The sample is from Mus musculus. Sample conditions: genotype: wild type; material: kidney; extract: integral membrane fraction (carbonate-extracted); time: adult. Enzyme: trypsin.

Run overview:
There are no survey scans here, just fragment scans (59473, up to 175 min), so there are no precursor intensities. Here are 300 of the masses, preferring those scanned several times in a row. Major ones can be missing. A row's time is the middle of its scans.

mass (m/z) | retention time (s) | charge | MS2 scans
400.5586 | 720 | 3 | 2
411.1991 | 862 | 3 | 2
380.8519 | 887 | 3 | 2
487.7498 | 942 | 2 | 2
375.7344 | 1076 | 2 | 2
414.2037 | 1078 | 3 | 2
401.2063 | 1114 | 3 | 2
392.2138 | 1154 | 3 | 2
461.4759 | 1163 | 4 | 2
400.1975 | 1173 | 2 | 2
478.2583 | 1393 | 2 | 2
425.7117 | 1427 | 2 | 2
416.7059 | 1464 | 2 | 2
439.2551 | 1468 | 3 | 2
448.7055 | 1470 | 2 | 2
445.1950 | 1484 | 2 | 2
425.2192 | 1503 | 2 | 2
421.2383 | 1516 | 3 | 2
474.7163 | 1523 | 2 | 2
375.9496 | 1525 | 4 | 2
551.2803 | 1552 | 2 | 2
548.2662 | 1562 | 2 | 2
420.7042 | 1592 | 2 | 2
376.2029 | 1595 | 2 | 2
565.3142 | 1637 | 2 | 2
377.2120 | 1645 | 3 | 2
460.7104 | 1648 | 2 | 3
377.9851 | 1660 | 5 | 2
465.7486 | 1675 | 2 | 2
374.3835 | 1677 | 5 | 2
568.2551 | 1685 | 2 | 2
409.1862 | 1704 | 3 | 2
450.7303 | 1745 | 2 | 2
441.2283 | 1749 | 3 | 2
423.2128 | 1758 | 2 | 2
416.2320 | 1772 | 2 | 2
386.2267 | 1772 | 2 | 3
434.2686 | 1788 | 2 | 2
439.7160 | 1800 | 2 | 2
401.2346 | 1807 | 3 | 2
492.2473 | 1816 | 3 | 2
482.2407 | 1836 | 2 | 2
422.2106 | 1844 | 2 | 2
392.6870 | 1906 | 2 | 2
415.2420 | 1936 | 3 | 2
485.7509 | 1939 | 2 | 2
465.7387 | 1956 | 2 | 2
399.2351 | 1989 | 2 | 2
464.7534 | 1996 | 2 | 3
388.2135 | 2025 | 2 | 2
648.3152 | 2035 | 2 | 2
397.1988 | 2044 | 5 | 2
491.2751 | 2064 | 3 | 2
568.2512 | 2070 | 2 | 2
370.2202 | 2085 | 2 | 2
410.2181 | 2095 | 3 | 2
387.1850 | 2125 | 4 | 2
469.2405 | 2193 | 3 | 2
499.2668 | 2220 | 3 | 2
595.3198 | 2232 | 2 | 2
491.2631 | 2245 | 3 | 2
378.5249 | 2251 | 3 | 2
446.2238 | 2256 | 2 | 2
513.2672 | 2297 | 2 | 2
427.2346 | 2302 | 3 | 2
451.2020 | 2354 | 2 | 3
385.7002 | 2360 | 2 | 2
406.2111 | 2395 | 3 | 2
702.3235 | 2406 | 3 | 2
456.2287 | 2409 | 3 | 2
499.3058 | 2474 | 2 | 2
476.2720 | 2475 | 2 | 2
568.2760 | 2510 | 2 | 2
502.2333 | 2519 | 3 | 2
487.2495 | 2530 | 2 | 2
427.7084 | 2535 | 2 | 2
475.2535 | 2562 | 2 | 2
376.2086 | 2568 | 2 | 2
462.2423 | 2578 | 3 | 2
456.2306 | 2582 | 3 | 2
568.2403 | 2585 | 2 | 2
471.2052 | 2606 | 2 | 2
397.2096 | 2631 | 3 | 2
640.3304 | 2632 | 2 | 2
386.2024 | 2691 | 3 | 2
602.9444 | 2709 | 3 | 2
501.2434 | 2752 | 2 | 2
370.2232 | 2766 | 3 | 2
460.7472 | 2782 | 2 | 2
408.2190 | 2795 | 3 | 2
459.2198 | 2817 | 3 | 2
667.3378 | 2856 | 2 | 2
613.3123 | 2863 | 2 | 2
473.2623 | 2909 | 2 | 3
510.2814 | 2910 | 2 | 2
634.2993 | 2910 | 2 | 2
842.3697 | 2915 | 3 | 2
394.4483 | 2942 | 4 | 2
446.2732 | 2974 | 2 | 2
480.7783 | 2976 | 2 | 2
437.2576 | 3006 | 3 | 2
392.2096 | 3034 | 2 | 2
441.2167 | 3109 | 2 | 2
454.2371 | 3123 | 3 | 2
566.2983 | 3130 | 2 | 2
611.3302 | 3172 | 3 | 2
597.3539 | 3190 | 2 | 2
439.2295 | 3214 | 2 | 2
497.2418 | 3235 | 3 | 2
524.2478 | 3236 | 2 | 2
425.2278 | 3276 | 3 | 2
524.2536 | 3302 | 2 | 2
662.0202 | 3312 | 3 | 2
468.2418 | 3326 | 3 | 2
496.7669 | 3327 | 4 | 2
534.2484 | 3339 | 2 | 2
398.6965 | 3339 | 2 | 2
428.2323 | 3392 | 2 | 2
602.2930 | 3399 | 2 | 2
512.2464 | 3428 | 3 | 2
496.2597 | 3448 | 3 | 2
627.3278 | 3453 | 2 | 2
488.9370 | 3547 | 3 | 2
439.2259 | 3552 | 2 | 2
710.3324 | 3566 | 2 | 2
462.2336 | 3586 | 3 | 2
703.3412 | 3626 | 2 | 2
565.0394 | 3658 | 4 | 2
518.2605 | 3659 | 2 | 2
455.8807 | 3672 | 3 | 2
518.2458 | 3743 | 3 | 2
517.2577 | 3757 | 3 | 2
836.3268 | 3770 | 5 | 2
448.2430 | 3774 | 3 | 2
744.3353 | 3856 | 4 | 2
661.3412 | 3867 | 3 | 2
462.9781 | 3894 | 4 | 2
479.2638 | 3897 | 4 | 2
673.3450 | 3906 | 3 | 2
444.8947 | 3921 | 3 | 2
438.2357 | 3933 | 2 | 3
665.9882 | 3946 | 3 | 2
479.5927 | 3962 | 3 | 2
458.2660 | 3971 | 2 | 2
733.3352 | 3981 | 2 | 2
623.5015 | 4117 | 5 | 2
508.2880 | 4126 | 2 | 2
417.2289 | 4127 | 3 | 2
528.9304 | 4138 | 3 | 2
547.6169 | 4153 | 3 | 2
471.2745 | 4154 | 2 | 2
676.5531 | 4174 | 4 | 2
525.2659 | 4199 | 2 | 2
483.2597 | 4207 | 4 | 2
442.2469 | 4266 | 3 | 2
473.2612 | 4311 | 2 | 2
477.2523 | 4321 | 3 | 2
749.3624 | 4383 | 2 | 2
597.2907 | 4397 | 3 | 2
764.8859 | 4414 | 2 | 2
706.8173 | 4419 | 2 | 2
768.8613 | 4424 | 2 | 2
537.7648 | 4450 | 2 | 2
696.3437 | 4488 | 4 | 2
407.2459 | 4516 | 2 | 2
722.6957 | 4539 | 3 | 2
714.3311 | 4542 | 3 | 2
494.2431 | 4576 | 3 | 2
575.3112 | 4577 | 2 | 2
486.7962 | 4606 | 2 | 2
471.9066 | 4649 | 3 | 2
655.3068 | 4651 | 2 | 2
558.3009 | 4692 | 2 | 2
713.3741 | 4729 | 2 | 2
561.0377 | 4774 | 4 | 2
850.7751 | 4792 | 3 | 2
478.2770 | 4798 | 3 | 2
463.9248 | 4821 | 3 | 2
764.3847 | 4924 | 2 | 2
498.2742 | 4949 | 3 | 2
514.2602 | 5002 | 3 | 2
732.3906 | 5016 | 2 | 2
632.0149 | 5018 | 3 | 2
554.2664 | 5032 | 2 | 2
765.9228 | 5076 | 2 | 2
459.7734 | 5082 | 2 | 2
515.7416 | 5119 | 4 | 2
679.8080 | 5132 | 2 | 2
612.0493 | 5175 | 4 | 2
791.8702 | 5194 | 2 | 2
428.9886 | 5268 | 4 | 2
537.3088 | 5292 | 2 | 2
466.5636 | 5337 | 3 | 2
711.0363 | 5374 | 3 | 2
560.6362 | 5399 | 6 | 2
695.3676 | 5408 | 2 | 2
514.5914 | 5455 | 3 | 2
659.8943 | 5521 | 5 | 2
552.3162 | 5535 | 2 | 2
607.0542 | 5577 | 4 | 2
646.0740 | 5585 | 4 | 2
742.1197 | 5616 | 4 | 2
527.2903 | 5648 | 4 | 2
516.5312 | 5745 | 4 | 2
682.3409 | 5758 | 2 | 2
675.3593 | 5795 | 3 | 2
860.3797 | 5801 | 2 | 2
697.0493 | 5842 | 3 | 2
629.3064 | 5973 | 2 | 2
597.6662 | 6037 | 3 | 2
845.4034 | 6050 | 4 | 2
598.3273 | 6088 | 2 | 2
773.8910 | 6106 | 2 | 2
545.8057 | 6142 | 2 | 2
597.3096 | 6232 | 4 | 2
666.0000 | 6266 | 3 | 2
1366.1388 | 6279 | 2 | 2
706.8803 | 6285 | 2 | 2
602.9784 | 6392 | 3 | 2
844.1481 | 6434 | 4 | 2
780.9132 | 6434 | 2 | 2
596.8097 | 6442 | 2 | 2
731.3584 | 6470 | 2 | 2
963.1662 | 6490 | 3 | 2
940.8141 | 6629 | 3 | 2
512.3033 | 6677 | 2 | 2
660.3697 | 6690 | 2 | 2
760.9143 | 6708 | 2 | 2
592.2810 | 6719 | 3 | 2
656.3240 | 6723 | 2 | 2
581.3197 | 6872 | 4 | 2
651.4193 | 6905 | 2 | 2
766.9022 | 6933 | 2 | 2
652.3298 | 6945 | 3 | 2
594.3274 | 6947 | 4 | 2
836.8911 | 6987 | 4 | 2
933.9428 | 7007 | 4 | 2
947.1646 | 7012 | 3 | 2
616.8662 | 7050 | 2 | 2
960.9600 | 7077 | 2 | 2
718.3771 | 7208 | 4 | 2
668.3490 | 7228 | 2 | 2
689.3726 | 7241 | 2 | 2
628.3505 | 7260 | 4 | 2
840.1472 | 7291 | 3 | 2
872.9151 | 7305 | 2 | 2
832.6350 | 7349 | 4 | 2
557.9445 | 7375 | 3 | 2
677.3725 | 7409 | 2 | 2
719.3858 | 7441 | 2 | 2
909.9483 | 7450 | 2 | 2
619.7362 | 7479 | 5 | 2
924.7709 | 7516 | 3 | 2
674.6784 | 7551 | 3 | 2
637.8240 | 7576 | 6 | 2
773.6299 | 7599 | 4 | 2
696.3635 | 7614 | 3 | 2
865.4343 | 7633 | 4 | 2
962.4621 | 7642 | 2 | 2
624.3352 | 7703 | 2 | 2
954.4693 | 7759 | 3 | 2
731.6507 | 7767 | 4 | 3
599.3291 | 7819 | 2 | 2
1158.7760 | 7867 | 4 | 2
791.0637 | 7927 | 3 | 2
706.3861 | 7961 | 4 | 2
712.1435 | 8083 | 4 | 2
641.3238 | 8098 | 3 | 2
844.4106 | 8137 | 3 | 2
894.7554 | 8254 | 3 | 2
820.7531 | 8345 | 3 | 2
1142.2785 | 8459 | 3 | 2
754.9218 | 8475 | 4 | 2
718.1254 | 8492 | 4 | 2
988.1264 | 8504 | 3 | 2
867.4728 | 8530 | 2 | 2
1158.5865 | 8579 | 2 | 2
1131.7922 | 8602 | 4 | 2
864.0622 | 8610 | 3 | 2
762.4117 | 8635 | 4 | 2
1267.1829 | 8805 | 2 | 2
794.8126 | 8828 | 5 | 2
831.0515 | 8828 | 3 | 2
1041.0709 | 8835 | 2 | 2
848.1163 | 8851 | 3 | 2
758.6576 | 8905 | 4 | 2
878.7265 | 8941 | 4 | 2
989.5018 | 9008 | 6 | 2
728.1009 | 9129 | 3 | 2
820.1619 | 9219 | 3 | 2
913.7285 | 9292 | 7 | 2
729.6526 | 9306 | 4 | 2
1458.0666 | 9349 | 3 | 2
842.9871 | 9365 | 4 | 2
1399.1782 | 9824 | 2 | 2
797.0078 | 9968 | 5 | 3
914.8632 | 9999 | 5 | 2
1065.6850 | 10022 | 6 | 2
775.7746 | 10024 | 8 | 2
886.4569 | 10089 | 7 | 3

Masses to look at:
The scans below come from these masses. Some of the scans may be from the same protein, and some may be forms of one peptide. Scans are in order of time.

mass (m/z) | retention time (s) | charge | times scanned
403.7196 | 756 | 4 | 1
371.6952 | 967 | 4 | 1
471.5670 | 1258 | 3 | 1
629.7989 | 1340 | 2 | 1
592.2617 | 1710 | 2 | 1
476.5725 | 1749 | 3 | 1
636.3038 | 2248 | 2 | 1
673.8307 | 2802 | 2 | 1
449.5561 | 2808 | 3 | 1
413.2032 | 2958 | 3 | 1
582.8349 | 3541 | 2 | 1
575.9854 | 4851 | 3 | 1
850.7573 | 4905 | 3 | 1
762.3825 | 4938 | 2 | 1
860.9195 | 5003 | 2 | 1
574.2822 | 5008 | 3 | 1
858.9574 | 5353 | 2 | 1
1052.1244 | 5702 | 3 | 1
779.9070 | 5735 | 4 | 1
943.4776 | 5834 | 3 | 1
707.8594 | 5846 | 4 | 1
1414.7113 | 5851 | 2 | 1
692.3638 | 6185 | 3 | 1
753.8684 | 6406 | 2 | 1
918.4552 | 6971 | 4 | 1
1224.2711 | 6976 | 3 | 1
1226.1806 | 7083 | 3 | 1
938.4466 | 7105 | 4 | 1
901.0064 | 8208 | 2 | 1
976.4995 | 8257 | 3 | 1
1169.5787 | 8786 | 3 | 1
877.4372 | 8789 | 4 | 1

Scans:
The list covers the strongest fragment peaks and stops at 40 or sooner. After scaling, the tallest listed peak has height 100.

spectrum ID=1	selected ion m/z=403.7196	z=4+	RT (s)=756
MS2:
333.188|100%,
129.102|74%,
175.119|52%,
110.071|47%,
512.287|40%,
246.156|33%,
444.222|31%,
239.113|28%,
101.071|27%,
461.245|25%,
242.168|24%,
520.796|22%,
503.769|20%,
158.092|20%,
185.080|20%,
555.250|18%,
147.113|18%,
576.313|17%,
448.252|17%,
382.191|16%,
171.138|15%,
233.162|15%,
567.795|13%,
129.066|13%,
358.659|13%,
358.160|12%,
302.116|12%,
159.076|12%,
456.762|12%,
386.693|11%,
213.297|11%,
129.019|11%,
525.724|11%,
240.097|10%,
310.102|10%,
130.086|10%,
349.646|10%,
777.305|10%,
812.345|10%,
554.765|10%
Peak labels: 101.071 -> imm(Q), 110.071 -> imm(H), 129.102 -> b2++, 158.092 -> y1-NH3+, 159.076 -> internal-AS, 175.119 -> y1+, 239.113 -> internal-TH, 246.156 -> y2+, 333.188 -> y3+, 444.222 -> y4-NH3+, 448.252 -> b8++, 461.245 -> y4+, 503.769 -> b9-NH3++, 512.287 -> b9++, 567.795 -> b10-NH3++, 576.313 -> b10++
Potential peptides:
- KKASLTHEQQQSAR, high, 99%

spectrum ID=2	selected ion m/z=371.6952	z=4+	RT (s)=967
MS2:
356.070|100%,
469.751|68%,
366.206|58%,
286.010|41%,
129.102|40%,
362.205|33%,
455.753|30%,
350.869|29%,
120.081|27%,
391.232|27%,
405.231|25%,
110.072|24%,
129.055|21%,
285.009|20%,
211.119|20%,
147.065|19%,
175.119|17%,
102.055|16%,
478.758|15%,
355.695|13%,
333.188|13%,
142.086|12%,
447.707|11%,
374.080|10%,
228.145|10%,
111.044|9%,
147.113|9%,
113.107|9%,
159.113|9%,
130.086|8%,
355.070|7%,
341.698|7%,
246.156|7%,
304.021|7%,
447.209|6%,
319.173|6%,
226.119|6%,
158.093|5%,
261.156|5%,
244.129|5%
Compared with scan 1, this peptide measures about 128.10 Da lighter. Recurring here: scan 1's y1+, y2+ and y3+.
Peak labels: 102.055 -> imm(E), 110.072 -> imm(H), 158.093 -> y1-NH3+, 175.119 -> y1+, 228.145 -> y2-H2O+, 246.156 -> y2+, 333.188 -> y3+
Potential peptides:
- KASLTHEQQQSAR, fairly high, 90%

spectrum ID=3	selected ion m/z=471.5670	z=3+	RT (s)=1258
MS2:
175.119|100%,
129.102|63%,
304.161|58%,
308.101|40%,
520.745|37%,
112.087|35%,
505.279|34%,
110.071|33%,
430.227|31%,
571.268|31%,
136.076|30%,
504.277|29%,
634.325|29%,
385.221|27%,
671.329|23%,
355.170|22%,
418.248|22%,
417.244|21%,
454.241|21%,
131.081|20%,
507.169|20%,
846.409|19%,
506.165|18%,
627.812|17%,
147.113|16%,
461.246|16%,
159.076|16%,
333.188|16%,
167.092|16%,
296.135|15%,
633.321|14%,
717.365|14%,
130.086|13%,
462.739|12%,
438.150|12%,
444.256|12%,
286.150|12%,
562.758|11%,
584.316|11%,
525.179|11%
Relative to scan 1, this peptide measures about 199.17 Da lighter. The peaks in common include that scan's y1+, y3+ and y4+.
Peak labels: 110.071 -> imm(H), 112.087 -> imm(R-NH3), 131.081 -> a2+, 159.076 -> b2+, 175.119 -> y1+, 286.150 -> y5-H2O++, 333.188 -> y3+, 461.246 -> y4+, 520.745 -> y8++, 562.758 -> y9-NH3++, 571.268 -> y9++, 627.812 -> y10++, 671.329 -> y11++, 717.365 -> y6+, 846.409 -> y7+
Potential peptides:
- ASLTH[Carbamidomethyl]EQQQSAR, medium, 75%

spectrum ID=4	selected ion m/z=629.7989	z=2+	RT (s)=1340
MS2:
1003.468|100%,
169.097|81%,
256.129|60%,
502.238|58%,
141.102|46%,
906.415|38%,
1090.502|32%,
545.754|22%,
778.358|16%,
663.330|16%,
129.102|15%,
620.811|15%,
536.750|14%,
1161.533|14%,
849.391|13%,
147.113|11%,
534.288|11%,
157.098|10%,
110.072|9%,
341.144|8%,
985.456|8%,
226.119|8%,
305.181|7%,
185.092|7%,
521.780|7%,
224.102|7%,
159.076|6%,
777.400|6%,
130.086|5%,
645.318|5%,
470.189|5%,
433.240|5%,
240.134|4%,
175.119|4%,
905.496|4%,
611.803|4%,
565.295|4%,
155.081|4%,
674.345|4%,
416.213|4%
Peak labels: 129.102 -> y1-H2O+, 130.086 -> y1-NH3+, 141.102 -> a2+, 147.113 -> y1+, 155.081 -> internal-PG, 157.098 -> internal-SP-CO, 159.076 -> internal-AS, 169.097 -> b2+, 185.092 -> internal-SP, 226.119 -> internal-PGA, 256.129 -> b3+, 305.181 -> y3+, 341.144 -> internal-PGAD, 416.213 -> y4-NH3+, 433.240 -> y4+, 470.189 -> internal-PGADE, 502.238 -> y10++, 534.288 -> y5+, 536.750 -> y11-H2O++, 545.754 -> y11++, 645.318 -> y6-H2O+, 663.330 -> y6+, 778.358 -> y7+, 849.391 -> y8+, 906.415 -> y9+, 985.456 -> y10-H2O+, 1003.468 -> y10+, 1090.502 -> y11+, 1161.533 -> y12+
Potential peptides:
- PASPGADETQGTK, high, 99%

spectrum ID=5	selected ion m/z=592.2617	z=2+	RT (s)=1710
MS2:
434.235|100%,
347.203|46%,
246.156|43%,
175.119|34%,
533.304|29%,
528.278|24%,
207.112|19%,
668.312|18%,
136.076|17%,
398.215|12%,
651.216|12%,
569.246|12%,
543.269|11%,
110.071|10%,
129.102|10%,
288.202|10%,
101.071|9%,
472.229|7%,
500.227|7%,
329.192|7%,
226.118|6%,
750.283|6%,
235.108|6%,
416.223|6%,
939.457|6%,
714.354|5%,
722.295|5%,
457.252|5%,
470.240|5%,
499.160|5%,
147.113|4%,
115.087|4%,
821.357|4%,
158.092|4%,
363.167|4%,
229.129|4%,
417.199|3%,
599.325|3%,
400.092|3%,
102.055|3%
Peak labels: 101.071 -> imm(Q), 110.071 -> imm(H), 136.076 -> imm(Y), 158.092 -> y1-NH3+, 175.119 -> y1+, 207.112 -> a2+, 229.129 -> y2-NH3+, 235.108 -> b2+, 246.156 -> y2+, 329.192 -> y3-H2O+, 347.203 -> y3+, 363.167 -> b3+, 416.223 -> y4-H2O+, 434.235 -> y4+, 472.229 -> a4+, 500.227 -> b4+, 533.304 -> y5+, 651.216 -> b5+, 722.295 -> a6+, 750.283 -> b6+, 821.357 -> y7+
Potential peptides:
- AYQHC[Trioxidation]VSTAR, fairly high, 90%

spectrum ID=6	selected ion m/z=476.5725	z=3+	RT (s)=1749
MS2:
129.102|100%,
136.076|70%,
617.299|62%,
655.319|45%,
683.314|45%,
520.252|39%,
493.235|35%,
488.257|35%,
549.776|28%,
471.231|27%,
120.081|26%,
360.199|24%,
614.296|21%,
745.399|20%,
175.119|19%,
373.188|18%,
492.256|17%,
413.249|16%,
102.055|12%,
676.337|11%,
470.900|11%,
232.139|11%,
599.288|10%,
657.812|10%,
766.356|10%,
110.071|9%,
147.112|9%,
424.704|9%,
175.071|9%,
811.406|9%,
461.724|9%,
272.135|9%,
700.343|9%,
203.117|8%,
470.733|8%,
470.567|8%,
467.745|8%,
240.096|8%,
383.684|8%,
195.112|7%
Peak labels: 102.055 -> imm(E), 120.081 -> imm(F), 136.076 -> imm(Y), 175.119 -> y1+, 232.139 -> y2+, 272.135 -> b2+, 360.199 -> y3+, 373.188 -> b3+, 461.724 -> b7-H2O++, 470.567 -> precursor-H2O+++, 470.733 -> b7++, 470.900 -> precursor-NH3+++, 471.231 -> y4-NH3+, 488.257 -> y4+, 492.256 -> a4+, 520.252 -> b4+, 599.288 -> y5-H2O+, 617.299 -> y5+, 655.319 -> a5+, 683.314 -> b5+, 745.399 -> y6+, 811.406 -> b6+
Potential peptides:
- RDTFYKEQQGR, high, 99%

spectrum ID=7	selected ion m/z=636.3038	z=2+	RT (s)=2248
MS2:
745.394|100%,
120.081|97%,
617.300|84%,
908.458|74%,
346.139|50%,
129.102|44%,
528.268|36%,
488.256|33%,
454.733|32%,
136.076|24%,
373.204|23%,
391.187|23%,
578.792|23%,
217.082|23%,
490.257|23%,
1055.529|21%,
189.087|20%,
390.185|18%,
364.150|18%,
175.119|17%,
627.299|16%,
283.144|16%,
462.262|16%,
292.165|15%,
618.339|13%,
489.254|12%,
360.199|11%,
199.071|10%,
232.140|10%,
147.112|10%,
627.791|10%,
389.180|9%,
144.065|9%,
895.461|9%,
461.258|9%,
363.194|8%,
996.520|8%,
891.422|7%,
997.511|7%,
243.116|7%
Relative to scan 6, the neutral mass is about 156.10 Da lighter. Shared peaks include scan 6's y1+, y2+, y3+, y4+, y5+ and y6+. Shifted by that mass: scan 6's b3+ to 217.082 (b2+ here), b4+ to 364.150 (b3+ here).
Peak labels: 120.081 -> imm(F), 136.076 -> imm(Y), 175.119 -> y1+, 189.087 -> a2+, 199.071 -> b2-H2O+, 217.082 -> b2+, 232.140 -> y2+, 292.165 -> internal-YK, 346.139 -> b3-H2O+, 360.199 -> y3+, 364.150 -> b3+, 373.204 -> y6++, 454.733 -> y7++, 488.256 -> y4+, 528.268 -> y8++, 578.792 -> y9++, 617.300 -> y5+, 627.299 -> precursor-H2O++, 627.791 -> precursor-NH3++, 745.394 -> y6+, 908.458 -> y7+, 1055.529 -> y8+
Potential peptides:
- DTFYKEQQGR, high, 99%

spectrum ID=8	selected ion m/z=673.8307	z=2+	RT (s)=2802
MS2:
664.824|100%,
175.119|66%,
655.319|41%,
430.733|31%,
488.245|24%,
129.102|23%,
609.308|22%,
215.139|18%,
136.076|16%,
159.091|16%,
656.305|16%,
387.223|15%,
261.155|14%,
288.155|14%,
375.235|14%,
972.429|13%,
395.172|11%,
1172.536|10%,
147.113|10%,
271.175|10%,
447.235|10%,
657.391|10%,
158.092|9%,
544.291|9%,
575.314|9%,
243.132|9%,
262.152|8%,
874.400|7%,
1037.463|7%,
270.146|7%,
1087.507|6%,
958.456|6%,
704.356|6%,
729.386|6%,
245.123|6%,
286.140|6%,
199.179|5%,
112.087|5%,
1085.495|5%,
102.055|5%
Peak labels: 102.055 -> a1+, 112.087 -> imm(R-NH3), 158.092 -> y1-NH3+, 175.119 -> y1+, 215.139 -> a2+, 243.132 -> b2+, 245.123 -> y2-NH3+, 262.152 -> y2+, 375.235 -> y3+, 430.733 -> y7++, 488.245 -> y8++, 575.314 -> y5+, 609.308 -> y10++, 664.824 -> precursor-H2O++, 704.356 -> y6+, 958.456 -> y8-NH3+, 972.429 -> b8+, 1085.495 -> b9+, 1087.507 -> y9-NH3+, 1172.536 -> b10+
Potential peptides:
- ELEDREAELSR, high, 99%

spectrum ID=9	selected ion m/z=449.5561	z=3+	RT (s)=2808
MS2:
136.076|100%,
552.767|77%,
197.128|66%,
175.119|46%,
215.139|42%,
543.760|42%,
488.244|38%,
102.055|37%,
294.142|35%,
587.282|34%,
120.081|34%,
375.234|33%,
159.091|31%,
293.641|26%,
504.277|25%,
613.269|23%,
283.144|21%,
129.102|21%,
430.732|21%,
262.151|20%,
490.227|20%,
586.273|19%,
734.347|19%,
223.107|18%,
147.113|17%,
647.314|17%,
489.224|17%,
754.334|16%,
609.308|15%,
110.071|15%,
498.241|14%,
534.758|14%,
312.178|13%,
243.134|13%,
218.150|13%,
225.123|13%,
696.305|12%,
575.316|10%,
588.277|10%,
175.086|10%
Same neutral mass as scan 8, in a different charge state and at about the same time. Recurring here: that scan's b2+, y1+, y2+, y3+, y5+, y7++, y8++ and y10++.
Peak labels: 102.055 -> a1+, 175.119 -> y1+, 215.139 -> a2+, 225.123 -> b2-H2O+, 243.134 -> b2+, 262.151 -> y2+, 375.234 -> y3+, 430.732 -> y7++, 488.244 -> y8++, 504.277 -> y4+, 543.760 -> y9-H2O++, 552.767 -> y9++, 575.316 -> y5+, 609.308 -> y10++, 754.334 -> b6-H2O+
Potential peptides:
- ELEDREAELSR, high, 99%

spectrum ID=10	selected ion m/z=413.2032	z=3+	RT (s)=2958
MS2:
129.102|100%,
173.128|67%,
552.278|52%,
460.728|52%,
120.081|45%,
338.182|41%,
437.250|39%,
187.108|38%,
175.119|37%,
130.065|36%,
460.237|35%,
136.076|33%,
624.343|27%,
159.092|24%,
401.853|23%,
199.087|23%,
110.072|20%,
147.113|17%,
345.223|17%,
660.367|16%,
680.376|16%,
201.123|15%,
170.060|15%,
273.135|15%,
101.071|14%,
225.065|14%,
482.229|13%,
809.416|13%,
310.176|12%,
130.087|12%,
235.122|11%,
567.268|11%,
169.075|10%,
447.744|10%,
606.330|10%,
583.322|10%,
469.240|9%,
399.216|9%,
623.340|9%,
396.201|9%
Peak labels: 101.071 -> imm(Q), 136.076 -> imm(Y), 159.092 -> imm(W), 175.119 -> y1+, 273.135 -> a2+, 338.182 -> y2+, 437.250 -> y3+, 460.237 -> y7-H2O++, 460.728 -> y7-NH3++, 469.240 -> y7++, 552.278 -> y4+, 680.376 -> y5+, 809.416 -> y6+
Potential peptides:
- NWQEKDVYR, high, 99%

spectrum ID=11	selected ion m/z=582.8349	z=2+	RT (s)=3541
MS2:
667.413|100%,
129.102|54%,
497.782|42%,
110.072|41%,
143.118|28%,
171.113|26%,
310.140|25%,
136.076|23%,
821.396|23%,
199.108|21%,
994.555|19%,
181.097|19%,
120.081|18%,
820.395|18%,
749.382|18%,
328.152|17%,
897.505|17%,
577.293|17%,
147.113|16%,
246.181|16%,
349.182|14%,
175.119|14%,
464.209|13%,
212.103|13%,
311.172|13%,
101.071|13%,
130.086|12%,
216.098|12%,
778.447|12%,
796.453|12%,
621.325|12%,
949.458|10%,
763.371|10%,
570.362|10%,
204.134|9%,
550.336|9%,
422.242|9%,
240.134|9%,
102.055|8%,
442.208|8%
Peak labels: 101.071 -> imm(Q), 102.055 -> imm(E), 143.118 -> a2+, 171.113 -> b2+, 246.181 -> y2+, 310.140 -> internal-PTE-H2O, 328.152 -> internal-PTE, 422.242 -> internal-PPVQ, 497.782 -> y9++, 550.336 -> internal-PPVQK, 570.362 -> y5+, 577.293 -> b6-H2O+, 621.325 -> internal-PTEPPV, 667.413 -> y6+, 778.447 -> y7-H2O+, 796.453 -> y7+, 897.505 -> y8+, 994.555 -> y9+
Potential peptides:
- AVPTEPPVQKV, high, 99%

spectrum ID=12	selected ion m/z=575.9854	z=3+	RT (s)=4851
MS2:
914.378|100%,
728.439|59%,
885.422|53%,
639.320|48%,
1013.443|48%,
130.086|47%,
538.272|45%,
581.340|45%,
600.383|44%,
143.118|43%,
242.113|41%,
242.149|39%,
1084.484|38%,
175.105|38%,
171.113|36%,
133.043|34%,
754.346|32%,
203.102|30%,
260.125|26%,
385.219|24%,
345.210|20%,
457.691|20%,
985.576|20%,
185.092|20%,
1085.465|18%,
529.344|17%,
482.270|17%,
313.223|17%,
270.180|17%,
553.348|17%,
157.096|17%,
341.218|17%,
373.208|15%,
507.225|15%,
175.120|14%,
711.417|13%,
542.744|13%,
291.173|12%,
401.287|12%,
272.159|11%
Peak labels: 133.043 -> imm(C(cam)), 175.120 -> y1+, 291.173 -> b5++, 385.219 -> b3+, 401.287 -> y3+, 482.270 -> b4+, 529.344 -> y4+, 553.348 -> a5+, 581.340 -> b5+, 600.383 -> y5+, 711.417 -> y6-NH3+, 728.439 -> y6+, 885.422 -> b8+, 985.576 -> y9+
Potential peptides:
- RVEPVC[Carbamidomethyl]SGLQAQILR, high, 99%
Probable second peptide in the scan: TTGLVGLAVC[Carbamidomethyl]DTPHER (3+), giving 203.102 -> b2+, 260.125 -> b3+, 373.208 -> b4+, 538.272 -> y4+, 639.320 -> y5+, 754.346 -> y6+, 914.378 -> y7+, 1013.443 -> y8+, 1084.484 -> y9+

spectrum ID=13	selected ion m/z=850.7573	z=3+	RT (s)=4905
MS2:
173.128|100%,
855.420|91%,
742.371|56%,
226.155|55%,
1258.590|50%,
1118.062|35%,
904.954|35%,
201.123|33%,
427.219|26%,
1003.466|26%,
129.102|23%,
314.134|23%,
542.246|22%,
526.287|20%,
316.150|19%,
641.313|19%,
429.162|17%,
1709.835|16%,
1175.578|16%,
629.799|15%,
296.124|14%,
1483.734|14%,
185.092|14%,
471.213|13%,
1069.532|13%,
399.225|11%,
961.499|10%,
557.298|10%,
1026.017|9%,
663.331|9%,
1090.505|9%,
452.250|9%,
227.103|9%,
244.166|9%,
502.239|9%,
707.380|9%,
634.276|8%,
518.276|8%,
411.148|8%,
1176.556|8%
Against scan 4, the neutral mass is about 1291.67 Da heavier. Recurring here: scan 4's y6+, y10+, y10++ and y11+.
Peak labels: 129.102 -> y1-H2O+, 173.128 -> a2+, 185.092 -> internal-PS, 201.123 -> b2+, 226.155 -> internal-PK, 227.103 -> internal-PE, 296.124 -> internal-PSE-H2O, 314.134 -> internal-PSE, 316.150 -> b3+, 427.219 -> internal-PSEI, 429.162 -> internal-DPSE, 452.250 -> internal-PEPK, 502.239 -> y10++, 526.287 -> internal-PSEIV, 629.799 -> y13++, 663.331 -> y6+, 855.420 -> y17++, 904.954 -> y18++, 961.499 -> y19++, 1003.466 -> y10+, 1026.017 -> y20++, 1069.532 -> y21++, 1090.505 -> y11+, 1118.062 -> y22++, 1175.578 -> y23++, 1258.590 -> y13+, 1483.734 -> y15+, 1709.835 -> y17+
Potential peptides:
- SIDPSEIVPEPKPASPGADETQGTK, high, 99%

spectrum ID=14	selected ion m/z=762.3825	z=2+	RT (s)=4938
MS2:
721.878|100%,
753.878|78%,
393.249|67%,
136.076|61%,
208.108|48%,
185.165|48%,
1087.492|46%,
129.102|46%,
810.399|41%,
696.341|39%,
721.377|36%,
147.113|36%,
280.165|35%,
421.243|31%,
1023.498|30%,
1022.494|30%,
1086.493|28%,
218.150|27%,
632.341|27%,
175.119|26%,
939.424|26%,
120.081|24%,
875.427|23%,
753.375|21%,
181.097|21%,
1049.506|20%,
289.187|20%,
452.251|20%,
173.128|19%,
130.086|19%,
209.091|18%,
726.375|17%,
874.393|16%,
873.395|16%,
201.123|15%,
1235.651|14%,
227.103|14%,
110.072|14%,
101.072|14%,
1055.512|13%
Peak labels: 101.072 -> a1+, 120.081 -> imm(F), 129.102 -> y1-H2O+, 130.086 -> y1-NH3+, 136.076 -> imm(Y), 147.113 -> y1+, 201.123 -> y2-NH3+, 208.108 -> b2-H2O+, 209.091 -> b2-NH3+, 218.150 -> y2+, 289.187 -> y3+, 421.243 -> b4-NH3+, 452.251 -> y4+, 632.341 -> y6-CH4SO+, 696.341 -> y6+, 753.375 -> precursor-H2O++, 875.427 -> y8-CH4SO+, 939.424 -> y8+, 1022.494 -> y9-CH4SO+, 1023.498 -> y9-CH4SO+ isotope, 1086.493 -> y9+
Potential peptides:
- QPVIFENPM[Oxidation]YAAK, high, 99%

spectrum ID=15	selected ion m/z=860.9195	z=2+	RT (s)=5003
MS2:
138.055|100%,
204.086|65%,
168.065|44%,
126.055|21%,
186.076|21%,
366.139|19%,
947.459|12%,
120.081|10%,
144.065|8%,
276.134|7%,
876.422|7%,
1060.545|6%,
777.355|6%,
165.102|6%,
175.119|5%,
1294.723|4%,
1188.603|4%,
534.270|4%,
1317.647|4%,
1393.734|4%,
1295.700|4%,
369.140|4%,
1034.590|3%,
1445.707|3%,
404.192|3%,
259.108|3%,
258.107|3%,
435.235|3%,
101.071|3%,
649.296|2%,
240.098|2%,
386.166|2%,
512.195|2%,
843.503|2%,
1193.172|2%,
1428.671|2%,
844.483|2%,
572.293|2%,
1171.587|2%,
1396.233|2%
Peak labels: 101.071 -> imm(Q), 120.081 -> imm(F), 175.119 -> y1+, 259.108 -> b2-NH3+, 276.134 -> b2+, 404.192 -> b3+, 534.270 -> y4+, 649.296 -> y5+, 777.355 -> y6+, 876.422 -> y7+, 947.459 -> y8+, 1060.545 -> y9+, 1171.587 -> y10-NH3+, 1188.603 -> y10+, 1317.647 -> y11+, 1428.671 -> y12-NH3+, 1445.707 -> y12+
Potential peptides:
- FQQEQLAVQDEMVR, high, 99%

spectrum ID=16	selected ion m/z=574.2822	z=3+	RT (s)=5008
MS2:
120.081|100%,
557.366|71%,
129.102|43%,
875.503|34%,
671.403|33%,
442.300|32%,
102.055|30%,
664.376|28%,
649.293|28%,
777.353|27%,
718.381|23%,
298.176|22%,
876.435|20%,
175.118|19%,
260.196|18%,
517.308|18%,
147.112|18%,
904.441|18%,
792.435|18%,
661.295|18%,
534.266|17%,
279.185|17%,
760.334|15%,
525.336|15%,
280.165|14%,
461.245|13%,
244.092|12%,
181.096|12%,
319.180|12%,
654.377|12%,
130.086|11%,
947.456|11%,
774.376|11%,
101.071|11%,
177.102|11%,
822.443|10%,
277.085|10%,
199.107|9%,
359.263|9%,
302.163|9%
The same neutral mass as scan 15, at another charge and at about the same time. Recurring here: that scan's y1+, y4+, y5+, y6+, y7+ and y8+.
Peak labels: 101.071 -> imm(Q), 102.055 -> imm(E), 120.081 -> imm(F), 175.118 -> y1+, 534.266 -> y4+, 649.293 -> y5+, 661.295 -> b5+, 760.334 -> y6-NH3+, 774.376 -> b6+, 777.353 -> y6+, 876.435 -> y7+, 947.456 -> y8+
Potential peptides:
- FQQEQLAVQDEMVR, high, 99%
Probable second peptide in the scan: KVTLM[Oxidation]EEGFNPTVIK (3+), giving 147.112 -> y1+, 260.196 -> y2+, 359.263 -> y3+, 442.300 -> b4+, 557.366 -> y5+, 671.403 -> y6+, 718.381 -> b6+, 904.441 -> b8+

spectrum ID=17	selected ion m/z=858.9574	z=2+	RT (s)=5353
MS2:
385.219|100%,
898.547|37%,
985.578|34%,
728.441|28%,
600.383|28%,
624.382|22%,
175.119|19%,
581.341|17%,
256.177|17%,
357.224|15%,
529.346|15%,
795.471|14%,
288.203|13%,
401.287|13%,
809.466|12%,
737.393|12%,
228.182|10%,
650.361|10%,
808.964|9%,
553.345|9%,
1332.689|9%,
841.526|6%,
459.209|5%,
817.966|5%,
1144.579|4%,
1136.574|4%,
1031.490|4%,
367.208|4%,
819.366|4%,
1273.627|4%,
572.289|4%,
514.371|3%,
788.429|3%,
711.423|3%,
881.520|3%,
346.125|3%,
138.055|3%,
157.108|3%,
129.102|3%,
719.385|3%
Against scan 12, the neutral mass is about 9.03 Da lighter. Shared peaks include scan 12's b3+, b5+, y1+, y3+, y4+, y5+, y6+ and y9+.
Peak labels: 157.108 -> y1-H2O+, 175.119 -> y1+, 228.182 -> a2+, 256.177 -> b2+, 288.203 -> y2+, 357.224 -> a3+, 367.208 -> b3-H2O+, 385.219 -> b3+, 401.287 -> y3+, 529.346 -> y4+, 553.345 -> a5+, 581.341 -> b5+, 600.383 -> y5+, 728.441 -> y6+, 819.366 -> b7+, 841.526 -> y7+, 881.520 -> y8-NH3+, 898.547 -> y8+, 985.578 -> y9+, 1136.574 -> y10+, 1332.689 -> y12+
Potential peptides:
- RVEPVC[Trioxidation]SGLQAQILR, fairly high, 90%

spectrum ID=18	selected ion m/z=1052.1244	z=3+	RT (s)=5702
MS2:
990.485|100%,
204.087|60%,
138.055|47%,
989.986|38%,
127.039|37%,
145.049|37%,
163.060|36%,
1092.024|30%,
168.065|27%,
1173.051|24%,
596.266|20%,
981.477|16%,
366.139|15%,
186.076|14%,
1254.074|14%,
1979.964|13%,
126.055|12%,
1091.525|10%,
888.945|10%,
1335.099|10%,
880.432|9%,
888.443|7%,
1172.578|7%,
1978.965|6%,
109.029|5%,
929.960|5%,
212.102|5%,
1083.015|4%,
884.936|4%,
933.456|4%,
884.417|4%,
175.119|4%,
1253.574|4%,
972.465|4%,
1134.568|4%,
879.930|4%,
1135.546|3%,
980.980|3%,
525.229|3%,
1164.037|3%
Peak labels: -
Potential peptides: no confident match

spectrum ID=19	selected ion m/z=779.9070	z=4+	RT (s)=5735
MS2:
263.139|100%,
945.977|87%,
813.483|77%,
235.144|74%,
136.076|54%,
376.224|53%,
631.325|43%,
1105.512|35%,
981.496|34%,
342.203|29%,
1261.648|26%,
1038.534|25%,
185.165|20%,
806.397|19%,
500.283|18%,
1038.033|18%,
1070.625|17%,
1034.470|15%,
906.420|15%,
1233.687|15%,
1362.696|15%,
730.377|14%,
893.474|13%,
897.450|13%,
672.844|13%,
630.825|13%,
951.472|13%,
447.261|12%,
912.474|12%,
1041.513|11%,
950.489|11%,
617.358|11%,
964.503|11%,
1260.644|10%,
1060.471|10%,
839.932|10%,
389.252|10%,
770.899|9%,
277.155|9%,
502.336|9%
Peak labels: 136.076 -> imm(Y), 185.165 -> a2+, 839.932 -> b16-NH3++, 893.474 -> y7+, 912.474 -> b17++, 964.503 -> y8+
Potential peptides:
- LVPGHTPSEPQLRPEGQLSEADLNYLQK, low, 60%
Probable second peptide in the scan: VYLAPDGTSAEYGSIPVDINKK (3+), giving 263.139 -> b2+, 376.224 -> b3+, 389.252 -> y3+, 447.261 -> b4+, 502.336 -> y4+, 617.358 -> y5+, 813.483 -> y7+, 1070.625 -> y10+, 1233.687 -> y11+

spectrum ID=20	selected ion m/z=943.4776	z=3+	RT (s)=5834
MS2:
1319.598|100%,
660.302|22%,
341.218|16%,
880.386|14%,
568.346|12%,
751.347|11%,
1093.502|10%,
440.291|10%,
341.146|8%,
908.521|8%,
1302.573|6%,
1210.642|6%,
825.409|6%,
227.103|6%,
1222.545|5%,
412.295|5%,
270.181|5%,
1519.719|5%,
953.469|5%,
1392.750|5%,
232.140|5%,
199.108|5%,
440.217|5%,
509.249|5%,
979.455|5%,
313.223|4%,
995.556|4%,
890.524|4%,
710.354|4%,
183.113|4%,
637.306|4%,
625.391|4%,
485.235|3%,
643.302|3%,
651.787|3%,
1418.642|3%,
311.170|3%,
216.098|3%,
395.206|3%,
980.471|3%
Peak labels: 199.108 -> internal-PE-CO, 216.098 -> internal-SQ, 227.103 -> internal-PE, 232.140 -> y2+, 270.181 -> b3+, 313.223 -> a4+, 341.146 -> internal-PEN, 341.218 -> b4+, 395.206 -> y3+, 412.295 -> a5+, 440.217 -> internal-VPEN, 440.291 -> b5+, 509.249 -> y4+, 568.346 -> b6+, 637.306 -> y5+, 651.787 -> y11-NH3++, 660.302 -> y11++, 751.347 -> y6+, 880.386 -> y7+, 908.521 -> b10+, 979.455 -> y8+, 995.556 -> b11+, 1093.502 -> y9+, 1210.642 -> b13+, 1222.545 -> y10+, 1302.573 -> y11-NH3+, 1319.598 -> y11+, 1392.750 -> b15-H2O+, 1519.719 -> y13+
Potential peptides:
- VGLAVQGPSVSSQVTVPENVENQNYGR, high, 99%

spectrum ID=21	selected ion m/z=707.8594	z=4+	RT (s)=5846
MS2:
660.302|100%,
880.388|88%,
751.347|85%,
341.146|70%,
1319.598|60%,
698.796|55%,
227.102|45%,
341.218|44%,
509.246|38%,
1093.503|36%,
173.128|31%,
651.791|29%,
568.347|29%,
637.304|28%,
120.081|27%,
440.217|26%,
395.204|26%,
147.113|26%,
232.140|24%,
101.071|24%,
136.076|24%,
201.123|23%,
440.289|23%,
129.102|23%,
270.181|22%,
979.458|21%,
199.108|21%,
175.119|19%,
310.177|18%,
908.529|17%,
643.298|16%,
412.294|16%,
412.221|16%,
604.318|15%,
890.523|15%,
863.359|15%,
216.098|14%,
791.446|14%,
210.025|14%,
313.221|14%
Same neutral mass as scan 20, at another charge and at about the same time. Shared peaks include scan 20's y4+, y5+, y6+, y7+, y8+, y9+, y11+ and y11++.
Peak labels: 101.071 -> imm(Q), 129.102 -> a2+, 136.076 -> imm(Y), 173.128 -> internal-VT-CO, 175.119 -> y1+, 199.108 -> internal-PE-CO, 201.123 -> internal-VT, 216.098 -> internal-SQ, 227.102 -> internal-PE, 232.140 -> y2+, 270.181 -> b3+, 313.221 -> a4+, 341.146 -> internal-PEN, 341.218 -> b4+, 395.204 -> y3+, 412.294 -> a5+, 440.217 -> internal-VPEN, 440.289 -> b5+, 509.246 -> y4+, 568.347 -> b6+, 637.304 -> y5+, 651.791 -> y11-NH3++, 660.302 -> y11++, 751.347 -> y6+, 791.446 -> b9-H2O+, 863.359 -> y7-NH3+, 880.388 -> y7+, 979.458 -> y8+, 1093.503 -> y9+, 1319.598 -> y11+
Potential peptides:
- VGLAVQGPSVSSQVTVPENVENQNYGR, high, 99%

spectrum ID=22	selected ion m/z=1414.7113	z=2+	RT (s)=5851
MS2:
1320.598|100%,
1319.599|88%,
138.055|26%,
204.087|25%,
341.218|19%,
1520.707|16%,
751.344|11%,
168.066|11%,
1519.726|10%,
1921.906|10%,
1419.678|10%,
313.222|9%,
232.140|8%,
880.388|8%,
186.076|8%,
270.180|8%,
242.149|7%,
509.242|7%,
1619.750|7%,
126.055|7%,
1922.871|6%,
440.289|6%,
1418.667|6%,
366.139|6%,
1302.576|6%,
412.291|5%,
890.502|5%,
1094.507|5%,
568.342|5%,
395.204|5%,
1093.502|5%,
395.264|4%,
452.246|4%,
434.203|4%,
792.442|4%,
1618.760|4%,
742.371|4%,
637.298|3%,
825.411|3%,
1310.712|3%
The same neutral mass as scan 21, at another charge and at about the same time. Recurring here: scan 21's y2+, y3+, y4+, y5+, y6+, y7+, y9+ and y11+.
Peak labels: 232.140 -> y2+, 242.149 -> internal-GLA, 270.180 -> b3+, 313.222 -> a4+, 341.218 -> b4+, 395.204 -> y3+, 412.291 -> a5+, 440.289 -> b5+, 509.242 -> y4+, 568.342 -> b6+, 637.298 -> y5+, 751.344 -> y6+, 880.388 -> y7+, 890.502 -> b10-H2O+, 1093.502 -> y9+, 1094.507 -> y9+ isotope, 1302.576 -> y11-NH3+, 1319.599 -> y11+, 1320.598 -> y11+ isotope, 1418.667 -> y12+, 1419.678 -> y12+ isotope, 1519.726 -> y13+, 1618.760 -> y14+, 1619.750 -> y14+ isotope
Potential peptides:
- VGLAVQGPSVSSQVTVPENVENQNYGR, high, 99%

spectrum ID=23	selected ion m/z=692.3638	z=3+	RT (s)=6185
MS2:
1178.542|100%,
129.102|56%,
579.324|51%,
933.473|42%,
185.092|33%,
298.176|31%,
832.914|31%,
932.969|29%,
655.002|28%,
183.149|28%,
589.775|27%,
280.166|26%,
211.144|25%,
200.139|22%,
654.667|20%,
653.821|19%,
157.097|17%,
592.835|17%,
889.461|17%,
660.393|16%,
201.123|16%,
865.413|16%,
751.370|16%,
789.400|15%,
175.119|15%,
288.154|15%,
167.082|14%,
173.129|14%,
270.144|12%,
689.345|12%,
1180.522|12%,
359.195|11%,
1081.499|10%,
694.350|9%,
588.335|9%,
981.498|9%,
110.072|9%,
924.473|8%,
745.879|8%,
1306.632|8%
Peak labels: -
Potential peptides: unassigned

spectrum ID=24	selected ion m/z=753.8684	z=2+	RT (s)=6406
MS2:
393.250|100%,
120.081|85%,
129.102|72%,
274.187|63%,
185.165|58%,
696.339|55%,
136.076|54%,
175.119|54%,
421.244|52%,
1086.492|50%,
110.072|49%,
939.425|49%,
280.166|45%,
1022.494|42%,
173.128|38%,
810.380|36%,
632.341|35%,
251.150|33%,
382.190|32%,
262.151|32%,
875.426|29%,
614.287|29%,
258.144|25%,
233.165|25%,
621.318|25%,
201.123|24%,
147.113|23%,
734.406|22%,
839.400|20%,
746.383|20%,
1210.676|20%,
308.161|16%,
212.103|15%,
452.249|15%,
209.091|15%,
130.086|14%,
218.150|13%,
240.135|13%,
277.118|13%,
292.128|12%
Against scan 14, the neutral mass is about 17.03 Da lighter. The peaks in common include scan 14's y1+, y2+, y4+, y6+, y8+ and y9+.
Peak labels: 120.081 -> imm(F), 129.102 -> y1-H2O+, 130.086 -> y1-NH3+, 136.076 -> imm(Y), 147.113 -> y1+, 201.123 -> y2-NH3+, 209.091 -> b2+, 218.150 -> y2+, 280.166 -> a3+, 308.161 -> b3+, 393.250 -> a4+, 421.244 -> b4+, 452.249 -> y4+, 632.341 -> y6-CH4SO+, 696.339 -> y6+, 746.383 -> y7-CH4SO+, 810.380 -> y7+, 875.426 -> y8-CH4SO+, 939.425 -> y8+, 1022.494 -> y9-CH4SO+, 1086.492 -> y9+
Potential peptides:
- [Gln->pyro-Glu]-QPVIFENPM[Oxidation]YAAK, high, 99%

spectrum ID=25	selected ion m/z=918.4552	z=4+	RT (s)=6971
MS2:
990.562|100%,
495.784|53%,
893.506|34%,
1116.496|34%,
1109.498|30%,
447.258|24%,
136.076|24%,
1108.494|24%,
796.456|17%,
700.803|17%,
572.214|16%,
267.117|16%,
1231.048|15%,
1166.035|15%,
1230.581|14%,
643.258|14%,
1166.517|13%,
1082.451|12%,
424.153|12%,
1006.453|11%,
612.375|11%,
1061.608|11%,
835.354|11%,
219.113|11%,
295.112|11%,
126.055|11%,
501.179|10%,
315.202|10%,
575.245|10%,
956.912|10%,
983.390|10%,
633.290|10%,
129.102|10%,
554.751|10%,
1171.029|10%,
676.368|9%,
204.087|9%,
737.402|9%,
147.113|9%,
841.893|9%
Peak labels: 129.102 -> y1-H2O+, 136.076 -> imm(Y), 147.113 -> y1+, 315.202 -> y3+, 447.258 -> y9++, 495.784 -> y10++, 575.245 -> b5-NH3+, 612.375 -> y6+, 796.456 -> y8+, 835.354 -> b7+, 893.506 -> y9+, 990.562 -> y10+, 1061.608 -> y11+, 1171.029 -> b20++
Potential peptides:
- QTTNFENPIYAEMDTEQKEAVAVAPPPSPSLPAK, fairly high, 90%

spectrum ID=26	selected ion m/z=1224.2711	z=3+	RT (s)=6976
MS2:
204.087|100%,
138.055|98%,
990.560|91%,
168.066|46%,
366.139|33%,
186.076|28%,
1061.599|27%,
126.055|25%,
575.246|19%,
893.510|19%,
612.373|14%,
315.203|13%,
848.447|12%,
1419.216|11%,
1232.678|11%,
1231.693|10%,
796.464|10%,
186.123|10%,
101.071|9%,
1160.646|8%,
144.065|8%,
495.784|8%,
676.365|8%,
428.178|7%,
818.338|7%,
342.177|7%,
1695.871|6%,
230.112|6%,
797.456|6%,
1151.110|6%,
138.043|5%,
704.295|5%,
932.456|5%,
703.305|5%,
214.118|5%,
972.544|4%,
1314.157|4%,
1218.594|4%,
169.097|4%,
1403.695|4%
Same neutral mass as scan 25, at another charge and at about the same time. Recurring here: scan 25's y3+, y6+, y8+, y9+, y10+, y10++ and y11+.
Peak labels: 101.071 -> a1+, 230.112 -> b2+, 315.203 -> y3+, 428.178 -> b4-NH3+, 495.784 -> y10++, 575.246 -> b5-NH3+, 612.373 -> y6+, 703.305 -> b6-H2O+, 704.295 -> b6-NH3+, 796.464 -> y8+, 818.338 -> b7-NH3+, 893.510 -> y9+, 972.544 -> y10-H2O+, 990.560 -> y10+, 1061.599 -> y11+, 1218.594 -> precursor-NH3+++, 1231.693 -> y13+
Potential peptides:
- QTTNFENPIYAEMDTEQKEAVAVAPPPSPSLPAK, fairly high, 90%

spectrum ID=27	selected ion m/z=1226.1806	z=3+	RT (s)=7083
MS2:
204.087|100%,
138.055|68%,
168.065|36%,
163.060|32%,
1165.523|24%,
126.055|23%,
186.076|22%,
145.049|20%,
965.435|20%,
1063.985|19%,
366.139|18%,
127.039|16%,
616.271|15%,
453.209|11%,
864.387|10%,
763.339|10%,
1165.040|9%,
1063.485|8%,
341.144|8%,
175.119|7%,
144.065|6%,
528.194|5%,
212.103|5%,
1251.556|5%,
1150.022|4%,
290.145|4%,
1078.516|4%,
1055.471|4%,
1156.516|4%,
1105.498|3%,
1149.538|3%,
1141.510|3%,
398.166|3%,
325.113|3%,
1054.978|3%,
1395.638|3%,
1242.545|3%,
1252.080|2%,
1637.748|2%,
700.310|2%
Peak labels: -
Potential peptides: unidentified

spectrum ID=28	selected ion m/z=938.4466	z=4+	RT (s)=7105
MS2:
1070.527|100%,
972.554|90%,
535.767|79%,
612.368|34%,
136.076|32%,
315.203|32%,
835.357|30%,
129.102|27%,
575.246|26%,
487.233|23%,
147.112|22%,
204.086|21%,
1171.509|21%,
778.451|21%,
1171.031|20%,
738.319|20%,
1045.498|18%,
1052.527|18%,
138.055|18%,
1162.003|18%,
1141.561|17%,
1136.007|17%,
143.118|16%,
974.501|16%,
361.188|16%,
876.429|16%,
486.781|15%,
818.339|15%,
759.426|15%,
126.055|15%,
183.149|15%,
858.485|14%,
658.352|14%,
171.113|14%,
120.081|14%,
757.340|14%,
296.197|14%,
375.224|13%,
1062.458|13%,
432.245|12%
Compared with scan 25, the neutral mass is about 79.97 Da heavier. Recurring here: scan 25's b7+, b20++, y1+, y3+ and y6+. Moved by the same mass, divided by the ion's charge: scan 25's y8+ to 876.429, y9++ to 487.233, y10+ to 1070.527, y10++ to 535.767, y11+ to 1141.561.
Peak labels: 120.081 -> imm(F), 129.102 -> y1-H2O+, 136.076 -> imm(Y), 143.118 -> internal-AV-CO, 147.112 -> y1+, 171.113 -> internal-AV, 315.203 -> y3+, 486.781 -> y10-H3PO4++, 487.233 -> y9++, 535.767 -> y10++, 575.246 -> b5-NH3+, 612.368 -> y6+, 778.451 -> y8-H3PO4+, 818.339 -> b7-NH3+, 835.357 -> b7+, 876.429 -> y8+, 972.554 -> y10-H3PO4+, 1045.498 -> b9+, 1052.527 -> y10-H2O+, 1062.458 -> b18-NH3++, 1070.527 -> y10+, 1141.561 -> y11+, 1162.003 -> b20-H2O++, 1171.031 -> b20++
Potential peptides:
- QTTNFENPIYAEMDTEQKEAVAVAPPPS[Phospho]PSLPAK, fairly high, 85%

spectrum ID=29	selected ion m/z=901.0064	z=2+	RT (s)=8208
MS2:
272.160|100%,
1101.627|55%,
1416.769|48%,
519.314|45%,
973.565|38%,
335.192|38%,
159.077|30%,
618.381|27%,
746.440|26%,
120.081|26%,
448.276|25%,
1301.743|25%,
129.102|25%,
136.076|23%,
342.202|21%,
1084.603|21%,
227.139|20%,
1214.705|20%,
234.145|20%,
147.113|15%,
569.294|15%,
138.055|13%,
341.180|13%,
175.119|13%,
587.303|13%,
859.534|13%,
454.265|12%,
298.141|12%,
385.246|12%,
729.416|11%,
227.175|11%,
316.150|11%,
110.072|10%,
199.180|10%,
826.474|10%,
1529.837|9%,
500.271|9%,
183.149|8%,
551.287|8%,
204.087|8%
Peak labels: 129.102 -> y1-H2O+, 147.113 -> y1+, 159.077 -> b2+, 199.180 -> internal-LL-CO, 227.175 -> internal-LL, 234.145 -> y2+, 272.160 -> b3+, 298.141 -> internal-LDS-H2O, 316.150 -> internal-LDS, 335.192 -> y3+, 342.202 -> internal-LLD, 385.246 -> b4+, 448.276 -> y4+, 500.271 -> b5+, 519.314 -> y5+, 569.294 -> b6-H2O+, 587.303 -> b6+, 618.381 -> y6+, 729.416 -> y7-NH3+, 746.440 -> y7+, 973.565 -> y9+, 1084.603 -> y10-NH3+, 1101.627 -> y10+, 1214.705 -> y11+, 1301.743 -> y12+, 1416.769 -> y13+
Potential peptides:
- SALLDSIQNLQVALTSK, high, 99%

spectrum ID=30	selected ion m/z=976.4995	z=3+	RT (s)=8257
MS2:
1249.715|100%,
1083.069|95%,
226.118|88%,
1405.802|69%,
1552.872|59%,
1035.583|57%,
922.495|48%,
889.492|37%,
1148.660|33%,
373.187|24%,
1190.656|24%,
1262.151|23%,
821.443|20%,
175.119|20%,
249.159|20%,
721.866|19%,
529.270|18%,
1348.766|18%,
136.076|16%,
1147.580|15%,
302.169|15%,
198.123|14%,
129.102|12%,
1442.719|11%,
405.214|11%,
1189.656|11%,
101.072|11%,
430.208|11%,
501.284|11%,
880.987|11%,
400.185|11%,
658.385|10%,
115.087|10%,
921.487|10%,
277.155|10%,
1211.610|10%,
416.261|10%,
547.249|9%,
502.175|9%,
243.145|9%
Peak labels: 101.072 -> imm(Q), 136.076 -> imm(Y), 175.119 -> y1+, 249.159 -> a2+, 277.155 -> b2+, 405.214 -> b3+, 721.866 -> y10++, 1083.069 -> y18++, 1147.580 -> y19++, 1211.610 -> y20++, 1262.151 -> y21++, 1442.719 -> y10+
Potential peptides:
- YIQTQEPGGLAVIDWEEWRPVWVR, fairly high, 90%

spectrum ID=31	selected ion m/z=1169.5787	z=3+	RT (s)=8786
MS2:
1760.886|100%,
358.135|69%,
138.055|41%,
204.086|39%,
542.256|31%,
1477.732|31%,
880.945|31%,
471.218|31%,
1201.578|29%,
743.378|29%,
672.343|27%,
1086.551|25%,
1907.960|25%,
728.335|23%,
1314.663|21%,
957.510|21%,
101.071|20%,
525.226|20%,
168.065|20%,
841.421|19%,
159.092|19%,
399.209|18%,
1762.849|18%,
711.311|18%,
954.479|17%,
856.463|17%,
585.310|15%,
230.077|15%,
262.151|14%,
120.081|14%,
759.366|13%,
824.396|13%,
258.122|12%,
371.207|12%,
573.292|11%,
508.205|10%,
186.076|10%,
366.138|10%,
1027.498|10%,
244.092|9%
Peak labels: 101.071 -> imm(Q), 120.081 -> imm(F), 159.092 -> imm(W), 230.077 -> b2+, 244.092 -> internal-DQ, 258.122 -> internal-AW, 262.151 -> y2+, 358.135 -> b3+, 371.207 -> internal-LAW, 399.209 -> y3+, 471.218 -> b4+, 525.226 -> b5-NH3+, 542.256 -> b5+, 585.310 -> y5+, 672.343 -> y6+, 711.311 -> b6-NH3+, 728.335 -> b6+, 743.378 -> y7+, 824.396 -> b7-NH3+, 841.421 -> b7+, 856.463 -> y8+, 880.945 -> y16++, 954.479 -> y17++, 957.510 -> y9+, 1027.498 -> b8+, 1086.551 -> y10+, 1201.578 -> y11+, 1314.663 -> y12+, 1477.732 -> y13+, 1760.886 -> y16+, 1907.960 -> y17+
Potential peptides:
- NDQLAWLWAESTALFPSVYLDETLASSVHSR, high, 99%

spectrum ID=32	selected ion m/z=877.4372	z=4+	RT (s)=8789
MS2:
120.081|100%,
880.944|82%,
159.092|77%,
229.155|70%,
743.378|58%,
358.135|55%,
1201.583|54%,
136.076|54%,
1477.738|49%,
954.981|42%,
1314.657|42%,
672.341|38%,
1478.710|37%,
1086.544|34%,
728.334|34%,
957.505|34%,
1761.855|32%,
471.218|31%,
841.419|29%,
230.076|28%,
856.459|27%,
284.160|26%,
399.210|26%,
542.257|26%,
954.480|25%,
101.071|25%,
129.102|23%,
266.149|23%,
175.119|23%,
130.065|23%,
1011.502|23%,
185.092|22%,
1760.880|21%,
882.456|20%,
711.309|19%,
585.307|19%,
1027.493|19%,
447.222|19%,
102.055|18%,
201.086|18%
Same neutral mass as scan 31, in a different charge state and at about the same time. Recurring here: that scan's y9+, y10+, y11+, y12+, y13+, y16+, y16++ and y17++.
Peak labels: 101.071 -> imm(Q), 102.055 -> imm(E), 120.081 -> imm(F), 136.076 -> imm(Y), 159.092 -> imm(W), 175.119 -> y1+, 185.092 -> internal-PS, 201.086 -> internal-AE, 230.076 -> b2+, 266.149 -> internal-PSV-H2O, 284.160 -> internal-PSV, 358.135 -> b3+, 399.210 -> y3+, 447.222 -> internal-PSVY, 471.218 -> b4+, 542.257 -> b5+, 585.307 -> y5+, 672.341 -> y6+, 711.309 -> b6-NH3+, 728.334 -> b6+, 743.378 -> y7+, 841.419 -> b7+, 856.459 -> y8+, 880.944 -> y16++, 954.480 -> y17++, 954.981 -> y17++ isotope, 957.505 -> y9+, 1027.493 -> b8+, 1086.544 -> y10+, 1201.583 -> y11+, 1314.657 -> y12+, 1477.738 -> y13+, 1760.880 -> y16+
Potential peptides:
- NDQLAWLWAESTALFPSVYLDETLASSVHSR, high, 99%

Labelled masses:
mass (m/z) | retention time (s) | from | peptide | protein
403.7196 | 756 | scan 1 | KKASLTHEQQQSAR | Chchd6
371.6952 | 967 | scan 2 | KASLTHEQQQSAR | Chchd6
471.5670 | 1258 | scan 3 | ASLTH[Carbamidomethyl]EQQQSAR (uncertain) | Chchd6, if the peptide is right
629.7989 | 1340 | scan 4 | PASPGADETQGTK | Lrp2
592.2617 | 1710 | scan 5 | AYQHC[Trioxidation]VSTAR | Chchd6
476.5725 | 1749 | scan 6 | RDTFYKEQQGR | Chchd6
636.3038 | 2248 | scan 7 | DTFYKEQQGR | Chchd6
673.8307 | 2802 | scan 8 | ELEDREAELSR | Chchd6
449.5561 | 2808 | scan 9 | ELEDREAELSR | Chchd6
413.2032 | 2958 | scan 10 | NWQEKDVYR | Hyal2
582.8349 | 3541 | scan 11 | AVPTEPPVQKV | Slc35b2
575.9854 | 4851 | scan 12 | RVEPVC[Carbamidomethyl]SGLQAQILR | Chchd6
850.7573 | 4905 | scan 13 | SIDPSEIVPEPKPASPGADETQGTK | Lrp2
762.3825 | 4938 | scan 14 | QPVIFENPM[Oxidation]YAAK | Lrp2
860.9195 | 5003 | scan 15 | FQQEQLAVQDEMVR | Chchd6
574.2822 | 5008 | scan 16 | FQQEQLAVQDEMVR | Chchd6
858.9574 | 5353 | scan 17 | RVEPVC[Trioxidation]SGLQAQILR | Chchd6
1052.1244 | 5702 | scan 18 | not assigned | -
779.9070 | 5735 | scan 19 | LVPGHTPSEPQLRPEGQLSEADLNYLQK (uncertain) | Hyal2, if the peptide is right
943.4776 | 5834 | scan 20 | VGLAVQGPSVSSQVTVPENVENQNYGR | Lrp2
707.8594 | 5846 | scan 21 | VGLAVQGPSVSSQVTVPENVENQNYGR | Lrp2
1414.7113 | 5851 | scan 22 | VGLAVQGPSVSSQVTVPENVENQNYGR | Lrp2
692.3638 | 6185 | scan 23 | not assigned | -
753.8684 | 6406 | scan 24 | [Gln->pyro-Glu]-QPVIFENPM[Oxidation]YAAK | Lrp2
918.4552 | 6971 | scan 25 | QTTNFENPIYAEMDTEQKEAVAVAPPPSPSLPAK | Lrp2
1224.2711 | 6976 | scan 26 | QTTNFENPIYAEMDTEQKEAVAVAPPPSPSLPAK | Lrp2
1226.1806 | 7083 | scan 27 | not assigned | -
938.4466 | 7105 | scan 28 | QTTNFENPIYAEMDTEQKEAVAVAPPPS[Phospho]PSLPAK | Lrp2
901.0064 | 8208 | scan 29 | SALLDSIQNLQVALTSK | Col6a3
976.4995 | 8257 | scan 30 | YIQTQEPGGLAVIDWEEWRPVWVR | Hyal2
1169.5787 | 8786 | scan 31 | NDQLAWLWAESTALFPSVYLDETLASSVHSR | Hyal2
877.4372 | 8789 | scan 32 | NDQLAWLWAESTALFPSVYLDETLASSVHSR | Hyal2

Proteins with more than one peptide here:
- Scans 1, 2, 5, 6, 7, 8, 9, 12, 15, 16 and 17: 8 peptides of MICOS complex subunit Mic25 (Chchd6, Q91VN4). These scans cover residues 128-141, 161-174, 178-199, 230-244 and 262-271 of its 273 residues. Scan 3 may belong here too.
- Scans 4, 13, 14, 20, 21, 22, 24, 25, 26 and 28: 5 peptides of Low-density lipoprotein receptor-related protein 2 (Lrp2, A2ARV4). These scans cover residues 4518-4530, 4536-4587 and 4597-4630 of its 4660 residues.
- Scans 10, 30, 31 and 32: 3 peptides of Hyaluronidase-2 (Hyal2, O35632). These scans cover residues 120-152 and 235-265 of its 473 residues. Scan 19 may belong here too.